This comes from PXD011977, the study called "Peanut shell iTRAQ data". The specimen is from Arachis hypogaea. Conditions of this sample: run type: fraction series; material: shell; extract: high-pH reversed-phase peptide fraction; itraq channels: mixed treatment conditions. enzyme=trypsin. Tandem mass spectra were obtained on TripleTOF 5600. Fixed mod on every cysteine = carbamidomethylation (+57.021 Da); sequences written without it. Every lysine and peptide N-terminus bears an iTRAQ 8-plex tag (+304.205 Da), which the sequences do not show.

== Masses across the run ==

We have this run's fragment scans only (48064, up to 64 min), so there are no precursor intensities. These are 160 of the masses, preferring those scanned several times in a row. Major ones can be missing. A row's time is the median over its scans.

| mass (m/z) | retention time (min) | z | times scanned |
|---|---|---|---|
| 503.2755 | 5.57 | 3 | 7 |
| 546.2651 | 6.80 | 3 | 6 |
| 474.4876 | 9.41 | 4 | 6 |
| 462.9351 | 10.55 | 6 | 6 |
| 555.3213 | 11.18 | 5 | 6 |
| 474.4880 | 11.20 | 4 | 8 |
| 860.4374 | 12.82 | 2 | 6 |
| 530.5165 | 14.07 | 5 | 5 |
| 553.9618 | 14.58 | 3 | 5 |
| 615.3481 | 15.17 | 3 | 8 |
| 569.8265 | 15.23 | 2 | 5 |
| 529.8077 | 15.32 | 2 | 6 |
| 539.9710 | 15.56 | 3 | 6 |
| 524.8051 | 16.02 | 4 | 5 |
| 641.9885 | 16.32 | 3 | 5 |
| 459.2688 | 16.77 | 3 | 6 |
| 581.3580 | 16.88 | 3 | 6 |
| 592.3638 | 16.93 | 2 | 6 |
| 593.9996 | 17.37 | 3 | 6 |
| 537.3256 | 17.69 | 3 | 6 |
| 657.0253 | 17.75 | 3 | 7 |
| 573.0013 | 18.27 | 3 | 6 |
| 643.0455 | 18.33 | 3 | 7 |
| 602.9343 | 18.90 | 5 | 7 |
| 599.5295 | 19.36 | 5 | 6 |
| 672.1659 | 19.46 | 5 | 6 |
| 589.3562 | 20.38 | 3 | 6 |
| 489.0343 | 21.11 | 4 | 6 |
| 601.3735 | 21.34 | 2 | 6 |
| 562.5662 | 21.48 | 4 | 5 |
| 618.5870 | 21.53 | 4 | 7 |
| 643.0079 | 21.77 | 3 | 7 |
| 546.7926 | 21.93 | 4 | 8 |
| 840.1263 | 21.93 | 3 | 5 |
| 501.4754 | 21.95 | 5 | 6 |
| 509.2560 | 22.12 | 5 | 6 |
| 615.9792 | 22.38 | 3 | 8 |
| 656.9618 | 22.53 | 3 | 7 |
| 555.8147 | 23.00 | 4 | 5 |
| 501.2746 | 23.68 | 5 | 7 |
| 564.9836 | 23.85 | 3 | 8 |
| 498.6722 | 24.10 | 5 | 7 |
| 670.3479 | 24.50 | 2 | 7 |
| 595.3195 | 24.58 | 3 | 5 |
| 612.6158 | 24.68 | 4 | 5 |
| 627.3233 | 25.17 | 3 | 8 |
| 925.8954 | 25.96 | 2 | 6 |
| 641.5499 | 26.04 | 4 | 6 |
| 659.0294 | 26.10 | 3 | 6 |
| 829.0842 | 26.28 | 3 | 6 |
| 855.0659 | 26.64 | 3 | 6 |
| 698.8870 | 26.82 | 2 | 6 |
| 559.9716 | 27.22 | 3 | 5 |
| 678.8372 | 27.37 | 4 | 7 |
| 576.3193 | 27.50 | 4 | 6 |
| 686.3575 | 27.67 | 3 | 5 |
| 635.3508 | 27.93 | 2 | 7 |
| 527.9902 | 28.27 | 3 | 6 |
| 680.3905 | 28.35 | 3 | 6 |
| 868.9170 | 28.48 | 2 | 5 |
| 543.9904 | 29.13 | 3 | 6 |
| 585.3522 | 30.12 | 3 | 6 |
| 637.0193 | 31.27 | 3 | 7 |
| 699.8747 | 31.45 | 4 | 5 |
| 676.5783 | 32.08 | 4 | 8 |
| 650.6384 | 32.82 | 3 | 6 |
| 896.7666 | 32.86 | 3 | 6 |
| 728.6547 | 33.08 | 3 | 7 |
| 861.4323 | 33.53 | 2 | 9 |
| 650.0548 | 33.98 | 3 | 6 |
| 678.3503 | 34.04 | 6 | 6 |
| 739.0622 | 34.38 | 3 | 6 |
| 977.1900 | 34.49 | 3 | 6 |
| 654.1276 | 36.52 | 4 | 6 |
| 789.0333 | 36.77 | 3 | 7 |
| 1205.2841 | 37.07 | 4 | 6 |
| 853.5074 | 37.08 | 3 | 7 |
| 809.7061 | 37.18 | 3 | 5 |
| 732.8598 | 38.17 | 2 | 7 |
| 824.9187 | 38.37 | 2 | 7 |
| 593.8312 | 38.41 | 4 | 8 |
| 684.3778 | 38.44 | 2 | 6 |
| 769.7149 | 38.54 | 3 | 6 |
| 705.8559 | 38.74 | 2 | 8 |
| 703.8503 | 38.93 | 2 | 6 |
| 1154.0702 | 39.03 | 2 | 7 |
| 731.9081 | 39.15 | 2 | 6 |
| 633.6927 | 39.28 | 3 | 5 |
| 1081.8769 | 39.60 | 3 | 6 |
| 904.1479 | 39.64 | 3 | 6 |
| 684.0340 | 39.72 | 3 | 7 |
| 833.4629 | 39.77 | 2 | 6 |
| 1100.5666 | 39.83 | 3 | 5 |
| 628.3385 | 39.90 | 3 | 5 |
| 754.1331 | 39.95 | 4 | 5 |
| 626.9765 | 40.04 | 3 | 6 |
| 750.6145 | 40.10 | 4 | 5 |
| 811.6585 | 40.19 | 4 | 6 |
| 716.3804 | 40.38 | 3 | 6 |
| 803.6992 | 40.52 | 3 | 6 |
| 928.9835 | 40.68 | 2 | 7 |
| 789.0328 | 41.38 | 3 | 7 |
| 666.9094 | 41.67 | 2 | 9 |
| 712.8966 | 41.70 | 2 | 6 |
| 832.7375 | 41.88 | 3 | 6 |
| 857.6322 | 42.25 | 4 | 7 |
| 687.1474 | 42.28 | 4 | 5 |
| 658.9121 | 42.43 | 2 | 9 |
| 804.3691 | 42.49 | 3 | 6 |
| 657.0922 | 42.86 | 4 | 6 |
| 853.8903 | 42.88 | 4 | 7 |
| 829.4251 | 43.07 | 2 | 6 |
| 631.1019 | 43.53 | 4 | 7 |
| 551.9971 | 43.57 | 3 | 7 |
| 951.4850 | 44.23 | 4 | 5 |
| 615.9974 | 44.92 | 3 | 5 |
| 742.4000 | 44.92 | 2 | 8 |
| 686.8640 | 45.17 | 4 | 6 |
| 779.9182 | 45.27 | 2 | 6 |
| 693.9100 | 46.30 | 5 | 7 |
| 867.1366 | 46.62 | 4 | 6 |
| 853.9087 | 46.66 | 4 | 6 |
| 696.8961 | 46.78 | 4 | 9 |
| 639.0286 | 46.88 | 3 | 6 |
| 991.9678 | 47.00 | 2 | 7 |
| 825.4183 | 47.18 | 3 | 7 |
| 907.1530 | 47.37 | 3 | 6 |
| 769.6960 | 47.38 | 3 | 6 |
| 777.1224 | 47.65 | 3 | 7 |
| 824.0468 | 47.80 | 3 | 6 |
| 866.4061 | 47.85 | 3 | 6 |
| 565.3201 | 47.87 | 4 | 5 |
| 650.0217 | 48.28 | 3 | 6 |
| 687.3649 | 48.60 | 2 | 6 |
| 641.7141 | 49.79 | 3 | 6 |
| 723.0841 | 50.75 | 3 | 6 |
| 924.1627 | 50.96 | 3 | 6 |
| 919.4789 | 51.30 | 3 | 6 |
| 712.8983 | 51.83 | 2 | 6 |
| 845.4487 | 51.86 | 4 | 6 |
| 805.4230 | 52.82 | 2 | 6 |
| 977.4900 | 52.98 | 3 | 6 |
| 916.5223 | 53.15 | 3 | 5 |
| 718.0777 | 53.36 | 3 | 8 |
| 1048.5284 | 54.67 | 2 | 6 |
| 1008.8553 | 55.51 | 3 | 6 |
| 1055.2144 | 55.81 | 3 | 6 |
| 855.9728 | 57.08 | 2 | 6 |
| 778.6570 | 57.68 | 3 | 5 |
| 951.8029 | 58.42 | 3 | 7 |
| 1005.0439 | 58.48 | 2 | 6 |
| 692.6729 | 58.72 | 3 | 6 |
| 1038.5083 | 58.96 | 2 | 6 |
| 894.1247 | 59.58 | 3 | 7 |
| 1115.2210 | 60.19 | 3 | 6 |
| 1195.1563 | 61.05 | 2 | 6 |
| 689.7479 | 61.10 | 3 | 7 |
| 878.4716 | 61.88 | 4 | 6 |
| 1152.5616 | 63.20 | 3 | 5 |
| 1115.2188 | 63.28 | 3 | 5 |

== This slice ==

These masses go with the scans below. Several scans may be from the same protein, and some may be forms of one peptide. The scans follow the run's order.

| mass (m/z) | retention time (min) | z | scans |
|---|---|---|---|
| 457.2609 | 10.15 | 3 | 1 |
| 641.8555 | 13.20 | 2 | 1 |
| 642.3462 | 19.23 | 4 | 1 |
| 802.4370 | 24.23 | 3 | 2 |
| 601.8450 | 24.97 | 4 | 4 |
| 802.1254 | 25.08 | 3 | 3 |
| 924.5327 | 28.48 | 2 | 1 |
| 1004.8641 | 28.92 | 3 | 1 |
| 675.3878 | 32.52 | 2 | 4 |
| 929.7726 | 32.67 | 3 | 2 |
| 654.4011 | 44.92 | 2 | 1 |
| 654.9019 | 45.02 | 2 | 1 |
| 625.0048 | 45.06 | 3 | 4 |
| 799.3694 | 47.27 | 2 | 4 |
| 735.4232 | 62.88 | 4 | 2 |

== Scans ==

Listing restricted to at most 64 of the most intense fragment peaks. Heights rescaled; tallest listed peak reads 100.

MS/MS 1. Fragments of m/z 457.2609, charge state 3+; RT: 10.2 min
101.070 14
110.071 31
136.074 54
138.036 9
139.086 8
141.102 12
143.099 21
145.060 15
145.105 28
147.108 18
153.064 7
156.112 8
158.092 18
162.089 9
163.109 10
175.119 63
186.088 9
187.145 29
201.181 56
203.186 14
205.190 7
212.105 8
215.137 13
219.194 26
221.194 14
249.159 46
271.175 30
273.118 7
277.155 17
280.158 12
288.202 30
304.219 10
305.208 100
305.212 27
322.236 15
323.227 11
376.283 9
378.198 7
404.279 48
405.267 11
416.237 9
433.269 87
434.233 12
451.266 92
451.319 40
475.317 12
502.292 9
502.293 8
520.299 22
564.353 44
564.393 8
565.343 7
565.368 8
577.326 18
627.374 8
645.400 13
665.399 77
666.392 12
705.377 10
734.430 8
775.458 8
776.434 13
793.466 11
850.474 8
Hits:
1. QSGQTIYIR (firm, 99%)
Source protein: RRM domain-containing protein (Ahy_A03g016500, A0A445E3H0)
Ion assignments: immonium Q 101.070; immonium Y 136.074; int(SG) 145.060; y1-NH3 158.092; y1 175.119; int(GQ) 186.088; int(TI-CO) 187.145; int(TI) 215.137; int(IY-CO) 249.159; y2-NH3 271.175; int(SGQ) 273.118; int(IY) 277.155; y2 288.202; whole tag 305.212; int(TIY) 378.198; b1 433.269; y3-NH3 434.233; y3 451.266; b2-H2O 502.293; b2 520.299; y4 564.353; b3 577.326; y5 665.399; b4 705.377; y6-H2O 775.458; y6-NH3 776.434; y6 793.466; y7 850.474

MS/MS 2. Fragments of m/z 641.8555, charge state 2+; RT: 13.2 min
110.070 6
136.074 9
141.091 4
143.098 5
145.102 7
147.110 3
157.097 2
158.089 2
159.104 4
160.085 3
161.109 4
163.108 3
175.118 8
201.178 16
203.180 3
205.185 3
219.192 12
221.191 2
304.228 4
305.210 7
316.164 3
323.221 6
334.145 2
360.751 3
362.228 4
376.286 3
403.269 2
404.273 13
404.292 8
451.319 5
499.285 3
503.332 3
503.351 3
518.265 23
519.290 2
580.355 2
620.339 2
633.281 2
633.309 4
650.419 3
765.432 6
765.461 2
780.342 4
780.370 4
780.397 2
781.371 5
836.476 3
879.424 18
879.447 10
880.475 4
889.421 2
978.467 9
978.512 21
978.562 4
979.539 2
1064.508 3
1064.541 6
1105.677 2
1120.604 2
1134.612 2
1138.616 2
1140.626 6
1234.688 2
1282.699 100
Hits:
1. VVFDANTGR (firm, 99%)
Source protein: RRM domain-containing protein (Ahy_A07g034275, A0A445CBN2)
Ion assignments: y1-NH3 158.089; y1 175.118; whole tag 305.210; y3-NH3 316.164; a1 376.286; b1 404.273; b2 503.351; y5 518.265; y6 633.281; b3 650.419; b4 765.432; y7 780.370; b5 836.476; y8 879.424; parent 1282.699

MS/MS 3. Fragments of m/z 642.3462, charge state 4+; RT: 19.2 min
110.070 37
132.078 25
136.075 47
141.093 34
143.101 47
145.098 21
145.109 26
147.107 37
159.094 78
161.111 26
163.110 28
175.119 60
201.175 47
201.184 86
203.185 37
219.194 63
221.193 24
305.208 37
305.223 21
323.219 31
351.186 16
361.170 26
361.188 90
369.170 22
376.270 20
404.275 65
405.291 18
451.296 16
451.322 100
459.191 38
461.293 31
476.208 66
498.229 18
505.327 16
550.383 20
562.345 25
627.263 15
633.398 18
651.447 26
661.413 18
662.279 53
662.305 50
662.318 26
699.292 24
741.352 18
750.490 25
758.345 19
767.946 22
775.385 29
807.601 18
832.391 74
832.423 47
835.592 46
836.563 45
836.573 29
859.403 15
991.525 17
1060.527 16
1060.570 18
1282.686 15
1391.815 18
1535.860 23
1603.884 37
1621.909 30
Hits:
1. VKPPSSESNSIGIWN(deam)GER (firm, 98%)
Source protein: Prenylcysteine lyase domain-containing protein (Ahy_B08g089278, A0A444XXA4)
Ion assignments: immonium W 159.094; y1 175.119; y3 361.188; b1 404.275; y4-NH3 459.191; y4 476.208; y5 662.279; y6-NH3 758.345; b9^2 767.946; y6 775.385; y7 832.391; b2 836.573; b10-H2O 1603.884; b10 1621.909

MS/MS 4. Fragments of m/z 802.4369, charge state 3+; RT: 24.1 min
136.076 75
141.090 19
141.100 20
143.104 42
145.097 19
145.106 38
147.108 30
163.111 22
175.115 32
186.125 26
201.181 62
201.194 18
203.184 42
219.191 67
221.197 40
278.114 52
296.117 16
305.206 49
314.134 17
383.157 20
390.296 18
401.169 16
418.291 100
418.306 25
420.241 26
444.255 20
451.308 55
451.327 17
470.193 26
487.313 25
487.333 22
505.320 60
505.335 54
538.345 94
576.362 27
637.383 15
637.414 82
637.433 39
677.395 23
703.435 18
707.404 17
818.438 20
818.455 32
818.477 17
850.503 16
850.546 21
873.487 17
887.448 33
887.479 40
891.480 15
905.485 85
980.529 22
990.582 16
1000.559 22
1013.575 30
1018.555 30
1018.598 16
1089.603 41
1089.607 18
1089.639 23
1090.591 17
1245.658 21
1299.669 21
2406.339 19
Hits:
1. ISPTN(deam)SLASSEYNVVSK (firm, 99%)
Source protein: GS catalytic domain-containing protein (Ahy_A02g005534, A0A445E722)
Ion assignments: immonium Y 136.076; int(PTN(deam)) 314.134; a1 390.296; b1 418.291; b2-H2O 487.313; b2 505.335; y2 538.345; y3 637.414; b4 703.435; b5 818.455; y5 850.546; b6-H2O 887.479; b6 905.485; b7-H2O 1000.559; y6 1013.575; b7 1018.555; b8 1089.607; b10-H2O 1245.658; y9-NH3 1299.669

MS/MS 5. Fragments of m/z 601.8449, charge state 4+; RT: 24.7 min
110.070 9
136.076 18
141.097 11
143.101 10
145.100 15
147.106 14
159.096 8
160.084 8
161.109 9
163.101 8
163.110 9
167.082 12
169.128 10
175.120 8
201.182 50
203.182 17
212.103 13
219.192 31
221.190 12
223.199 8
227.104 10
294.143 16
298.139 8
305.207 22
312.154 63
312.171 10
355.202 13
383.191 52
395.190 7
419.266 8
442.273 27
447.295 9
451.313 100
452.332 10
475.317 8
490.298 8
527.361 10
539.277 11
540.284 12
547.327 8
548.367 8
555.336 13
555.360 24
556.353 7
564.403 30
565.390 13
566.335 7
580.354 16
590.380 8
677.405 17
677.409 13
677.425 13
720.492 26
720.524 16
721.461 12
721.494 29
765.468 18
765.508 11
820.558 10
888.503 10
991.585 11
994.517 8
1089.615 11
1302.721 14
Hits:
1. HLPLPEPVDTIPNPEK (firm, 99%)
Source protein: GS catalytic domain-containing protein (Ahy_A02g005534, A0A445E722)
Ion assignments: immonium H 110.070; int(PVD) 312.154; b1 442.273; y1 451.313; a2 527.361; b2 555.360; y2 580.354; y3 677.409; y5 888.503; b6 991.585; b9 1302.721

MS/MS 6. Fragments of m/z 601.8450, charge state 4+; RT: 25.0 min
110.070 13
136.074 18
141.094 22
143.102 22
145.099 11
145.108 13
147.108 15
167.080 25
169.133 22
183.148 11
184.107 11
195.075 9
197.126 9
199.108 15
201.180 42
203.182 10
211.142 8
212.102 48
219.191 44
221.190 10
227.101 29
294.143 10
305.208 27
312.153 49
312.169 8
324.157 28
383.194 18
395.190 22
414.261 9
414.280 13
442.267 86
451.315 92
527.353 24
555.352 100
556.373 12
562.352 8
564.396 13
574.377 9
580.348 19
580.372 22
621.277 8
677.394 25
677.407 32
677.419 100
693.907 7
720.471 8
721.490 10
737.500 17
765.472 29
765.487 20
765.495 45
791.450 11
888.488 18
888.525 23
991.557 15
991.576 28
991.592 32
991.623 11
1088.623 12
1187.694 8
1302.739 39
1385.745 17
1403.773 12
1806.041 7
The same precursor as scan 5 and at about the same time. Shared peaks include that scan's b1, b2, b6, b9, y1 and y3.
Hits:
1. HLPLPEPVDTIPNPEK (firm, 99%)
Source protein: GS catalytic domain-containing protein (Ahy_A02g005534, A0A445E722)
Ion assignments: immonium H 110.070; int(PV-CO) 169.133; int(LP-CO) 183.148; int(PN-CO) 184.107; int(PV) 197.126; int(PE-CO) 199.108; int(LP) 211.142; int(PN) 212.102; int(PE) 227.101; int(PVD) 312.153; a1 414.280; b1 442.267; y1 451.315; a2 527.353; b2 555.352; y2-H2O 562.352; y2 580.372; y3 677.419; b4 765.495; y4 791.450; y5 888.525; b6 991.592; b7 1088.623; b8 1187.694; b9 1302.739; b10-H2O 1385.745; b10 1403.773

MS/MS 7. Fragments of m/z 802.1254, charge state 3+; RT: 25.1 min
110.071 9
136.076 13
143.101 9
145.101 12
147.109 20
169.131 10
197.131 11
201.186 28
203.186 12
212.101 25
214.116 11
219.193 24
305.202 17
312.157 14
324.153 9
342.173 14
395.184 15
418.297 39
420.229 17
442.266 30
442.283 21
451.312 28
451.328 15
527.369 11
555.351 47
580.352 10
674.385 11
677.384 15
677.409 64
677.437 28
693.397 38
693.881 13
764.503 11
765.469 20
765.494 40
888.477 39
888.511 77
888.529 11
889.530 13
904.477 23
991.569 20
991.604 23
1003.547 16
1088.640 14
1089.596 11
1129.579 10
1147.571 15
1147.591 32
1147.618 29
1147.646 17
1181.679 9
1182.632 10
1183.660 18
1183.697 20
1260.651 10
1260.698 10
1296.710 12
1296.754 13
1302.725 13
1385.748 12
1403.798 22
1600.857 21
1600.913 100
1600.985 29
The same neutral mass as scan 6, at another charge and at about the same time. Recurring here: that scan's b4, b6, b7, b9, b10, y1, y3 and y5.
Hits:
1. HLPLPEPVDTIPNPEK (firm, 99%)
Source protein: GS catalytic domain-containing protein (Ahy_A02g005534, A0A445E722)
Ion assignments: immonium H 110.071; int(PEP) 324.153; b1 442.266; y1 451.312; a2 527.369; b2 555.351; y2 580.352; y3 677.409; b10-H2O^2 693.397; b4 765.494; y5 888.511; b14-NH3^2 904.477; b6 991.604; b7 1088.640; b9 1302.725; b10-H2O 1385.748; b10 1403.798

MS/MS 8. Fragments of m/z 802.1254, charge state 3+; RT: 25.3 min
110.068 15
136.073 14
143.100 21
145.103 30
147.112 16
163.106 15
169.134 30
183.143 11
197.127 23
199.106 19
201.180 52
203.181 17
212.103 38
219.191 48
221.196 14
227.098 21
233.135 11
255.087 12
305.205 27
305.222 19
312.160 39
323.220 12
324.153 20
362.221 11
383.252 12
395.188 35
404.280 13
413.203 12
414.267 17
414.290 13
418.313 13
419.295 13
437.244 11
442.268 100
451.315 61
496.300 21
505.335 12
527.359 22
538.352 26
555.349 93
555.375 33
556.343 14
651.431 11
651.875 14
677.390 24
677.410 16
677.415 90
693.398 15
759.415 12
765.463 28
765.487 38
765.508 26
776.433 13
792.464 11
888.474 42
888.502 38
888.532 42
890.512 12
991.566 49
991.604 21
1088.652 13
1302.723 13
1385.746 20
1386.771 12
Same precursor as scan 7 and at about the same time. The peaks in common include scan 7's b2, b4, b6, b7, b9, y1, y3 and y5.
Hits:
1. HLPLPEPVDTIPNPEK (firm, 99%)
Source protein: GS catalytic domain-containing protein (Ahy_A02g005534, A0A445E722)
Ion assignments: int(PEP) 324.153; b4^2 383.252; int(PVDT) 413.203; b1 442.268; y1 451.315; b6^2 496.300; a2 527.359; b2 555.349; b9^2 651.875; y3 677.415; b10-H2O^2 693.398; b4 765.487; y5 888.502; b6 991.604; b7 1088.652; b9 1302.723; b10-H2O 1385.746

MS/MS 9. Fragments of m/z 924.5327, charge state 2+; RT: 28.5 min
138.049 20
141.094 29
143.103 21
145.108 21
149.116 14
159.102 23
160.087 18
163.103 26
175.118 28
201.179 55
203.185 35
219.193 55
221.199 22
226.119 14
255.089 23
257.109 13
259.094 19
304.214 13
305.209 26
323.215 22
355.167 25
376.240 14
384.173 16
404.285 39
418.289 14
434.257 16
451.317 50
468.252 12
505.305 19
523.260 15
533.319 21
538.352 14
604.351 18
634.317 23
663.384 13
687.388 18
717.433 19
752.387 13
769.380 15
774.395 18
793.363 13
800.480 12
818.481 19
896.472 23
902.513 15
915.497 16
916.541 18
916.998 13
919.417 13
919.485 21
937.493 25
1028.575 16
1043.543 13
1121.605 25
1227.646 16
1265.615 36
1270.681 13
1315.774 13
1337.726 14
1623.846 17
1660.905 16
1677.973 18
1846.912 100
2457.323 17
Hits:
1. VEAITSTDYLK (good, 85%)
Source protein: Sucrose synthase (Ahy_A03g011257, A0A445DQ72)
Ion assignments: whole tag 305.209; b1 404.285; y1 451.317; b2 533.319; b3 604.351; b4 717.433; b5-H2O 800.480; b5 818.481; b8 1121.605; y8-NH3 1227.646

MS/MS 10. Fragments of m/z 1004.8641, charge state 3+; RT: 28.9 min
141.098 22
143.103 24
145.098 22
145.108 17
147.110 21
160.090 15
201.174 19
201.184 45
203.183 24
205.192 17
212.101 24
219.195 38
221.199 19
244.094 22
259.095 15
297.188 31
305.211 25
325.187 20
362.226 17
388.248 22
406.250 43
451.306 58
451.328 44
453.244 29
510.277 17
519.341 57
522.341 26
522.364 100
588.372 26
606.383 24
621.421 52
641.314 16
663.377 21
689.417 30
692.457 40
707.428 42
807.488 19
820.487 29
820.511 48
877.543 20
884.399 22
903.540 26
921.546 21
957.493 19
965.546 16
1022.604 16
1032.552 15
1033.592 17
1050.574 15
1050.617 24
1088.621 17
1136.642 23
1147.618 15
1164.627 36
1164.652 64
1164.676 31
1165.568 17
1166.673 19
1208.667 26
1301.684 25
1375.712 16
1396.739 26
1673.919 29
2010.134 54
Hits:
1. TLSTLTENPGGLQGMNESADAVAK (firm, 99%)
Source protein: Saccharopine dehydrogenase NADP binding domain-containing protein (Ahy_A04g017594, A0A445DBJ9)
Ion assignments: whole tag 305.211; int(PGGL) 325.187; int(PGGLQ) 453.244; b2 519.341; y2 522.364; b3-H2O 588.372; b3 606.383; y3 621.421; b4-H2O 689.417; y4 692.457; b4 707.428; y5 807.488; b5 820.511; b6-H2O 903.540; b6 921.546; y7 965.546; a7 1022.604; b7 1050.617; a8 1136.642; b8-NH3 1147.618; b8 1164.652; b10-NH3 1301.684; b11 1375.712; b14 1673.919

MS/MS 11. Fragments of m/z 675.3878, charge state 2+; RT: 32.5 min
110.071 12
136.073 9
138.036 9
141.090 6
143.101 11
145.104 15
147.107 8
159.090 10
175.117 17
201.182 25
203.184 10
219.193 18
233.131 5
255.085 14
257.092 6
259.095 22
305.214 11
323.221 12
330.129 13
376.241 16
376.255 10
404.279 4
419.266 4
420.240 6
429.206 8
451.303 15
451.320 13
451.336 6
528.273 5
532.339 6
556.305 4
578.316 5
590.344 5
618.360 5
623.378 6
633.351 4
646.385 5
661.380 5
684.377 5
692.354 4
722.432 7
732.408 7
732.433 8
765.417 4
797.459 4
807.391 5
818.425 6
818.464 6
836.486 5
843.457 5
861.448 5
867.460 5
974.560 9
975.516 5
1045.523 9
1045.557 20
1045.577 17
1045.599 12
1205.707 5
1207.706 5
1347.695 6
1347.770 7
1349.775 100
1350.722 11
Hits:
1. ALEAELLMR (good, 90%)
Source protein: Sucrose synthase (Ahy_A03g011257, A0A445DQ72)
Ion assignments: y1 175.117; whole tag 305.214; b1 376.255; y4 532.339; y5 661.380; y6 732.408; b5 818.464; y7-H2O 843.457; y7 861.448; parent 1349.775

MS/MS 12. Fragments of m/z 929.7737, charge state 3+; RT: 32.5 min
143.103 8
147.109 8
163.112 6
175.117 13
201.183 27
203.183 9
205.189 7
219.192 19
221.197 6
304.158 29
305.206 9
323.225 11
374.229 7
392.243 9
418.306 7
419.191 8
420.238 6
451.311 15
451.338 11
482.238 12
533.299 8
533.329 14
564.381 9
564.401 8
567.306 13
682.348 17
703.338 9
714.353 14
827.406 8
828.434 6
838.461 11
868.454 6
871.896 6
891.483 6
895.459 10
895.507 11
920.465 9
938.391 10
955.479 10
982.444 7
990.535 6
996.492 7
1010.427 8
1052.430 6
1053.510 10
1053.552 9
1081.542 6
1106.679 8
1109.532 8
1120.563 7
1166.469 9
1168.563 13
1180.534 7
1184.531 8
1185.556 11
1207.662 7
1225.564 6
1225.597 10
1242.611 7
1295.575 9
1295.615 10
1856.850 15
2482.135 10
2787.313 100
Hits:
1. DFM(ox)IQGGDFTEGN(deam)GTGGVSIYGSR as its M+1 isotope (fair, 80%)
2. DFM(ox)IQGGDFTEGNGTGGVSIYGSR as its M+2 isotope (speculative, 10%)
Either deamidation, or the instrument picked a heavier isotope.
Source protein: Peptidyl-prolyl cis-trans isomerase (Ahy_A09g045088, A0A445BLI6)
Ion assignments, taking the likeliest candidate: y1 175.117; a1 392.243; b1 420.238; y4 482.238; b2 567.306; y6 682.348; b3 714.353; b5-CH4SO 891.483; y9 895.459; b5 955.479; y10 996.492; y11 1053.552; y12 1168.563; y13 1225.597

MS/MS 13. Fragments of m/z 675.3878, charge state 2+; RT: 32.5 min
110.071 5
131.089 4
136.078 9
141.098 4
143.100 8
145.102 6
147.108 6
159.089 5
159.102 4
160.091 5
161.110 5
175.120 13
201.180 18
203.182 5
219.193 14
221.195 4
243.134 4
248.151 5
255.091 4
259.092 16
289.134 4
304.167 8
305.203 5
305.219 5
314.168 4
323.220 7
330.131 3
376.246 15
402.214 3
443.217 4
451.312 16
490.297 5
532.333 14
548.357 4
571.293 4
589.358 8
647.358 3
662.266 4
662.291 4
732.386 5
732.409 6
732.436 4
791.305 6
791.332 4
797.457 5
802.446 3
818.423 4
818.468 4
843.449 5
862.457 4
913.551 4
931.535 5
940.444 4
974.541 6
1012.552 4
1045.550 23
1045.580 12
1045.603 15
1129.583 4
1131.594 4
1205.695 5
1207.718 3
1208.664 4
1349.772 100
Same precursor as scan 11 and at about the same time. Shared peaks include that scan's b1, b5, y1, y4 and y6.
Hits:
1. ALEAELLMR (good, 90%)
Source protein: Sucrose synthase (Ahy_A03g011257, A0A445DQ72)
Ion assignments: y1 175.120; y2-NH3 289.134; b1 376.246; y3-NH3 402.214; y4 532.333; y6 732.409; b5 818.468; y7-H2O 843.449; b6 931.535; y8 974.541; parent 1349.772

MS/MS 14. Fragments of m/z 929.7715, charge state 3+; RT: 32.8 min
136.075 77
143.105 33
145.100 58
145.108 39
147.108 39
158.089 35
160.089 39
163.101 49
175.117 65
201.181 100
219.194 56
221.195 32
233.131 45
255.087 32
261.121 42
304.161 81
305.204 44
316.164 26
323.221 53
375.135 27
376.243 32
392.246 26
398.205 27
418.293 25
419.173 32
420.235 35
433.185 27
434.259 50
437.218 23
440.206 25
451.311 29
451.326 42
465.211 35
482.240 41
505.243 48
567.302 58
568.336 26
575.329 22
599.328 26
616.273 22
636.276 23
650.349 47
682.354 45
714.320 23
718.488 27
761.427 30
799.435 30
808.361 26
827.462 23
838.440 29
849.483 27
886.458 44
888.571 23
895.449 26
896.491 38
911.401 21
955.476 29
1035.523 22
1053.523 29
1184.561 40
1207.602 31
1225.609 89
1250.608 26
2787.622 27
Hits:
1. DFM(ox)IQGGDFTEGNGTGGVSIYGSR as its M+2 isotope (tentative, 60%)
2. DFM(ox)IQGGDFTEGN(deam)GTGGVSIYGSR as its M+1 isotope (speculative, 30%)
Either deamidation, or the instrument picked a heavier isotope.
Source protein: Peptidyl-prolyl cis-trans isomerase (Ahy_A09g045088, A0A445BLI6)
Ion assignments, taking the likeliest candidate: immonium Y 136.075; y1-NH3 158.089; y3^2 160.089; y1 175.117; a1 392.246; b1 420.235; y4-NH3 465.211; y4 482.240; b2 567.302; y6 682.354; y8 838.440; y9 895.449; b5 955.476; y11-H2O 1035.523; y11 1053.523; b8 1184.561

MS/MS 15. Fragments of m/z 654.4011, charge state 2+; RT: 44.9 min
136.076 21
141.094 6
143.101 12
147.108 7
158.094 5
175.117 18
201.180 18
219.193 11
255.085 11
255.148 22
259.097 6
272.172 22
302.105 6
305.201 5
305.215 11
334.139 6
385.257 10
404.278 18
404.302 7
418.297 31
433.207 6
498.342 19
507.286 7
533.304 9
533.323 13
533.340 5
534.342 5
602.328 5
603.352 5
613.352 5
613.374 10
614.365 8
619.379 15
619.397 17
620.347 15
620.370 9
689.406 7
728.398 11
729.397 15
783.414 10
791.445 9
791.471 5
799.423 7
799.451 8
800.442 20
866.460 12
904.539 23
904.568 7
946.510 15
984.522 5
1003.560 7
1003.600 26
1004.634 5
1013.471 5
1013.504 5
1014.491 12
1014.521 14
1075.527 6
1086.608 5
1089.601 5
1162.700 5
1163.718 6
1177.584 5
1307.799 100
Hits:
1. VIGDFLLAR (good, 90%)
Source protein: Heme-binding-like protein (Ahy_A02g006935, A0A445EBP2)
Ion assignments: y1-NH3 158.094; y1 175.117; b1 404.278; y5 619.397; b4 689.406; y7 791.445; y8 904.539; parent 1307.799

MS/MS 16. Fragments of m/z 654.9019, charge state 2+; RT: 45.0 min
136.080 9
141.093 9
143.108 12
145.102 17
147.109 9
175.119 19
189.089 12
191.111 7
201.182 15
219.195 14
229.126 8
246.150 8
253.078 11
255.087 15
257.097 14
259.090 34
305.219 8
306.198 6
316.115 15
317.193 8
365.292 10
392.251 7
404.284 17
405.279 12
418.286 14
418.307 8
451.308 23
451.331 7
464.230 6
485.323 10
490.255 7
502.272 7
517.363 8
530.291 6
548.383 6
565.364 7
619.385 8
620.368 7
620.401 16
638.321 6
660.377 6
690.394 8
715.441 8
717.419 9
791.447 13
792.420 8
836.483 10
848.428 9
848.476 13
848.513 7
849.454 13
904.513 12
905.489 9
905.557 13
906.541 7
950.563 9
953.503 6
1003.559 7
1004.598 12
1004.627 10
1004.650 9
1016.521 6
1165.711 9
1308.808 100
Hits:
1. VIGDFLLAR as its M+1 isotope (fair, 70%)
Source protein: Heme-binding-like protein (Ahy_A02g006935, A0A445EBP2), if the peptide is right
Ion assignments: y1 175.119; y2-NH3 229.126; b1 404.284; b2 517.363; y5 619.385; y7 791.447; b5 836.483; y8 904.513

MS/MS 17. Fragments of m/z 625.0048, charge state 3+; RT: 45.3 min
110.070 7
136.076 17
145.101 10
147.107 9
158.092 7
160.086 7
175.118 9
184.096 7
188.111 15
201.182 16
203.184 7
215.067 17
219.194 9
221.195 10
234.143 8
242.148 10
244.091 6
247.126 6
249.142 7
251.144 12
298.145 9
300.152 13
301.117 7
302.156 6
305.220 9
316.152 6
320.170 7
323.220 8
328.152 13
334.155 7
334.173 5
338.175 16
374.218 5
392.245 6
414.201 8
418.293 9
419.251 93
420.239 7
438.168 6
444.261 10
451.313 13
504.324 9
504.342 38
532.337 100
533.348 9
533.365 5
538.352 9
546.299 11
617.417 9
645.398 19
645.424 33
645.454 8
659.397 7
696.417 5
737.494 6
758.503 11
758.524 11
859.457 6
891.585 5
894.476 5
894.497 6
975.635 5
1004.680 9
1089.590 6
Hits: no peptide assigned

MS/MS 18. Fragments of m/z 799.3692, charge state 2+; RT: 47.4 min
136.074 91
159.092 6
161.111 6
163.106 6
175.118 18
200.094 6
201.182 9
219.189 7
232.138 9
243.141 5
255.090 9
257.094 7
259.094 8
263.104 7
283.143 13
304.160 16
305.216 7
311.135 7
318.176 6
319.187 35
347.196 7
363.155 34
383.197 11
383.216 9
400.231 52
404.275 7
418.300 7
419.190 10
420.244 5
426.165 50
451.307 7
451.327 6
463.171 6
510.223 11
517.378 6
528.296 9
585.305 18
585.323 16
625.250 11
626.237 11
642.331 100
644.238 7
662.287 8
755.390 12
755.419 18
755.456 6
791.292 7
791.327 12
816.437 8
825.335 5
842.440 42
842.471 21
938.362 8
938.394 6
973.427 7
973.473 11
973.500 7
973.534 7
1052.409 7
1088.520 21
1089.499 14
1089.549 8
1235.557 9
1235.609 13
Hits: not identified

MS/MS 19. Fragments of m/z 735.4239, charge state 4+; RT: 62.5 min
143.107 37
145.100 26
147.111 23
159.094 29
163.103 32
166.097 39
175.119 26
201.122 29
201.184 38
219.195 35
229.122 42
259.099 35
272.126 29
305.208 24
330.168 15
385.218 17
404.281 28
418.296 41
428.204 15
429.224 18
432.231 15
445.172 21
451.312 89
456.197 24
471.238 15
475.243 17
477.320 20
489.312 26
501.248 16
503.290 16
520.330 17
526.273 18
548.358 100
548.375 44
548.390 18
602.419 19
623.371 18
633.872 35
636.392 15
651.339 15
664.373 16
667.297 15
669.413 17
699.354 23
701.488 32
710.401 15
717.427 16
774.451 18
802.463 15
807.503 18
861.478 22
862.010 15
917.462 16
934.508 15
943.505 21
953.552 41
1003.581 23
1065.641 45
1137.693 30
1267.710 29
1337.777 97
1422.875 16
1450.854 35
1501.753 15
Hits:
1. IALVHDIAEAIVGDITPSDGVPK (firm, 99%)
Source protein: 5'-deoxynucleotidase (Ahy_A05g022154, A0A445CZT3)
Ion assignments: int(AEA) 272.126; int(DIT) 330.168; b1 418.296; y1 451.312; y2 548.375; b3 602.419; b9^2 633.872; b4 701.488; y5-NH3 802.463; b14^2 861.478; y7 1003.581; b8 1137.693; b10 1337.777; b11 1450.854

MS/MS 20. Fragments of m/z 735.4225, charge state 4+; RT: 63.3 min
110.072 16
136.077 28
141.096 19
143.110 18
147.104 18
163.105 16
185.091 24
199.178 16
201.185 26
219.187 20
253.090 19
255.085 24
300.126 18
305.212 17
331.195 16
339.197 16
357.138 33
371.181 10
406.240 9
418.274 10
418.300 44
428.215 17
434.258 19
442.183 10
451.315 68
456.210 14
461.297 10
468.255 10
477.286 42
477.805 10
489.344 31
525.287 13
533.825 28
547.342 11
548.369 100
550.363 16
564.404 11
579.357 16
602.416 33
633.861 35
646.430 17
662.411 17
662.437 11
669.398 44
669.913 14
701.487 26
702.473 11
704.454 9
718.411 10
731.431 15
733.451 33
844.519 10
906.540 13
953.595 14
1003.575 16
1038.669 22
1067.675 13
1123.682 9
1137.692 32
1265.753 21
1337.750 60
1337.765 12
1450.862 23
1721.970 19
Same precursor as scan 19. The peaks in common include scan 19's b4, b8, b9^2, b10, b11, y1, y2 and y7.
Hits:
1. IALVHDIAEAIVGDITPSDGVPK (firm, 99%)
Source protein: 5'-deoxynucleotidase (Ahy_A05g022154, A0A445CZT3)
Ion assignments: immonium H 110.072; whole tag 305.212; int(PSDG) 357.138; b1 418.300; y1 451.315; int(PSDGV) 456.210; b6^2 477.286; b7^2 533.825; y2 548.369; b3 602.416; b9^2 633.861; b10^2 669.398; b4 701.487; y4 704.454; y7 1003.575; b8 1137.692; b10 1337.765; b11 1450.862; b14 1721.970

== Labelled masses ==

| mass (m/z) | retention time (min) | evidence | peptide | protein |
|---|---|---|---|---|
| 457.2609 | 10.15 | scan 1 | QSGQTIYIR | RRM domain-containing protein (A0A445E3H0) |
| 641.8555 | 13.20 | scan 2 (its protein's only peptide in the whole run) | VVFDANTGR | RRM domain-containing protein (A0A445CBN2) (rests on one peptide) |
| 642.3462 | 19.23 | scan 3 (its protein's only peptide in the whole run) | VKPPSSESNSIGIWN(deam)GER | Prenylcysteine lyase domain-containing protein (A0A444XXA4) (rests on one peptide) |
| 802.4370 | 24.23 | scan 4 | ISPTN(deam)SLASSEYNVVSK | GS catalytic domain-containing protein (A0A445E722) |
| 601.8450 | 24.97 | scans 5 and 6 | HLPLPEPVDTIPNPEK | GS catalytic domain-containing protein (A0A445E722) |
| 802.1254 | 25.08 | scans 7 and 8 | HLPLPEPVDTIPNPEK | GS catalytic domain-containing protein (A0A445E722) |
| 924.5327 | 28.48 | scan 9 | VEAITSTDYLK | Sucrose synthase (A0A445DQ72) |
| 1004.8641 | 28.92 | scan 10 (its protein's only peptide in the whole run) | TLSTLTENPGGLQGMNESADAVAK | Saccharopine dehydrogenase NADP binding domain-containing protein (A0A445DBJ9) (rests on one peptide) |
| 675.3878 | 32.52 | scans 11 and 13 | ALEAELLMR | Sucrose synthase (A0A445DQ72) |
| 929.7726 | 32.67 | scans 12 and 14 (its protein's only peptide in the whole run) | DFM(ox)IQGGDFTEGN(deam)GTGGVSIYGSR as its M+1 isotope (uncertain) | Peptidyl-prolyl cis-trans isomerase (A0A445BLI6) (rests on one peptide) |
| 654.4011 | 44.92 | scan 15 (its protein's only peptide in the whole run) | VIGDFLLAR | Heme-binding-like protein (A0A445EBP2) (rests on one peptide) |
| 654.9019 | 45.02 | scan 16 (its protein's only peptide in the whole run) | VIGDFLLAR as its M+1 isotope (uncertain) | Heme-binding-like protein (A0A445EBP2), if the peptide is right (rests on one peptide) |
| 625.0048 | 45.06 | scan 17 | no label | - |
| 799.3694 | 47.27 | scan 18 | no label | - |
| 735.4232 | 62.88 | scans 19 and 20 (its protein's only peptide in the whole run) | IALVHDIAEAIVGDITPSDGVPK | 5'-deoxynucleotidase (A0A445CZT3) (rests on one peptide) |

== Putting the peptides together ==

- Scans 4, 5, 6, 7 and 8: 2 peptides of GS catalytic domain-containing protein (Ahy_A02g005534, A0A445E722). These scans cover residues 369-385 and 755-770 of its 828 residues.
- Scans 9, 11 and 13: 2 peptides of Sucrose synthase (Ahy_A03g011257, A0A445DQ72). These scans cover residues 114-124 and 320-328 of its 862 residues.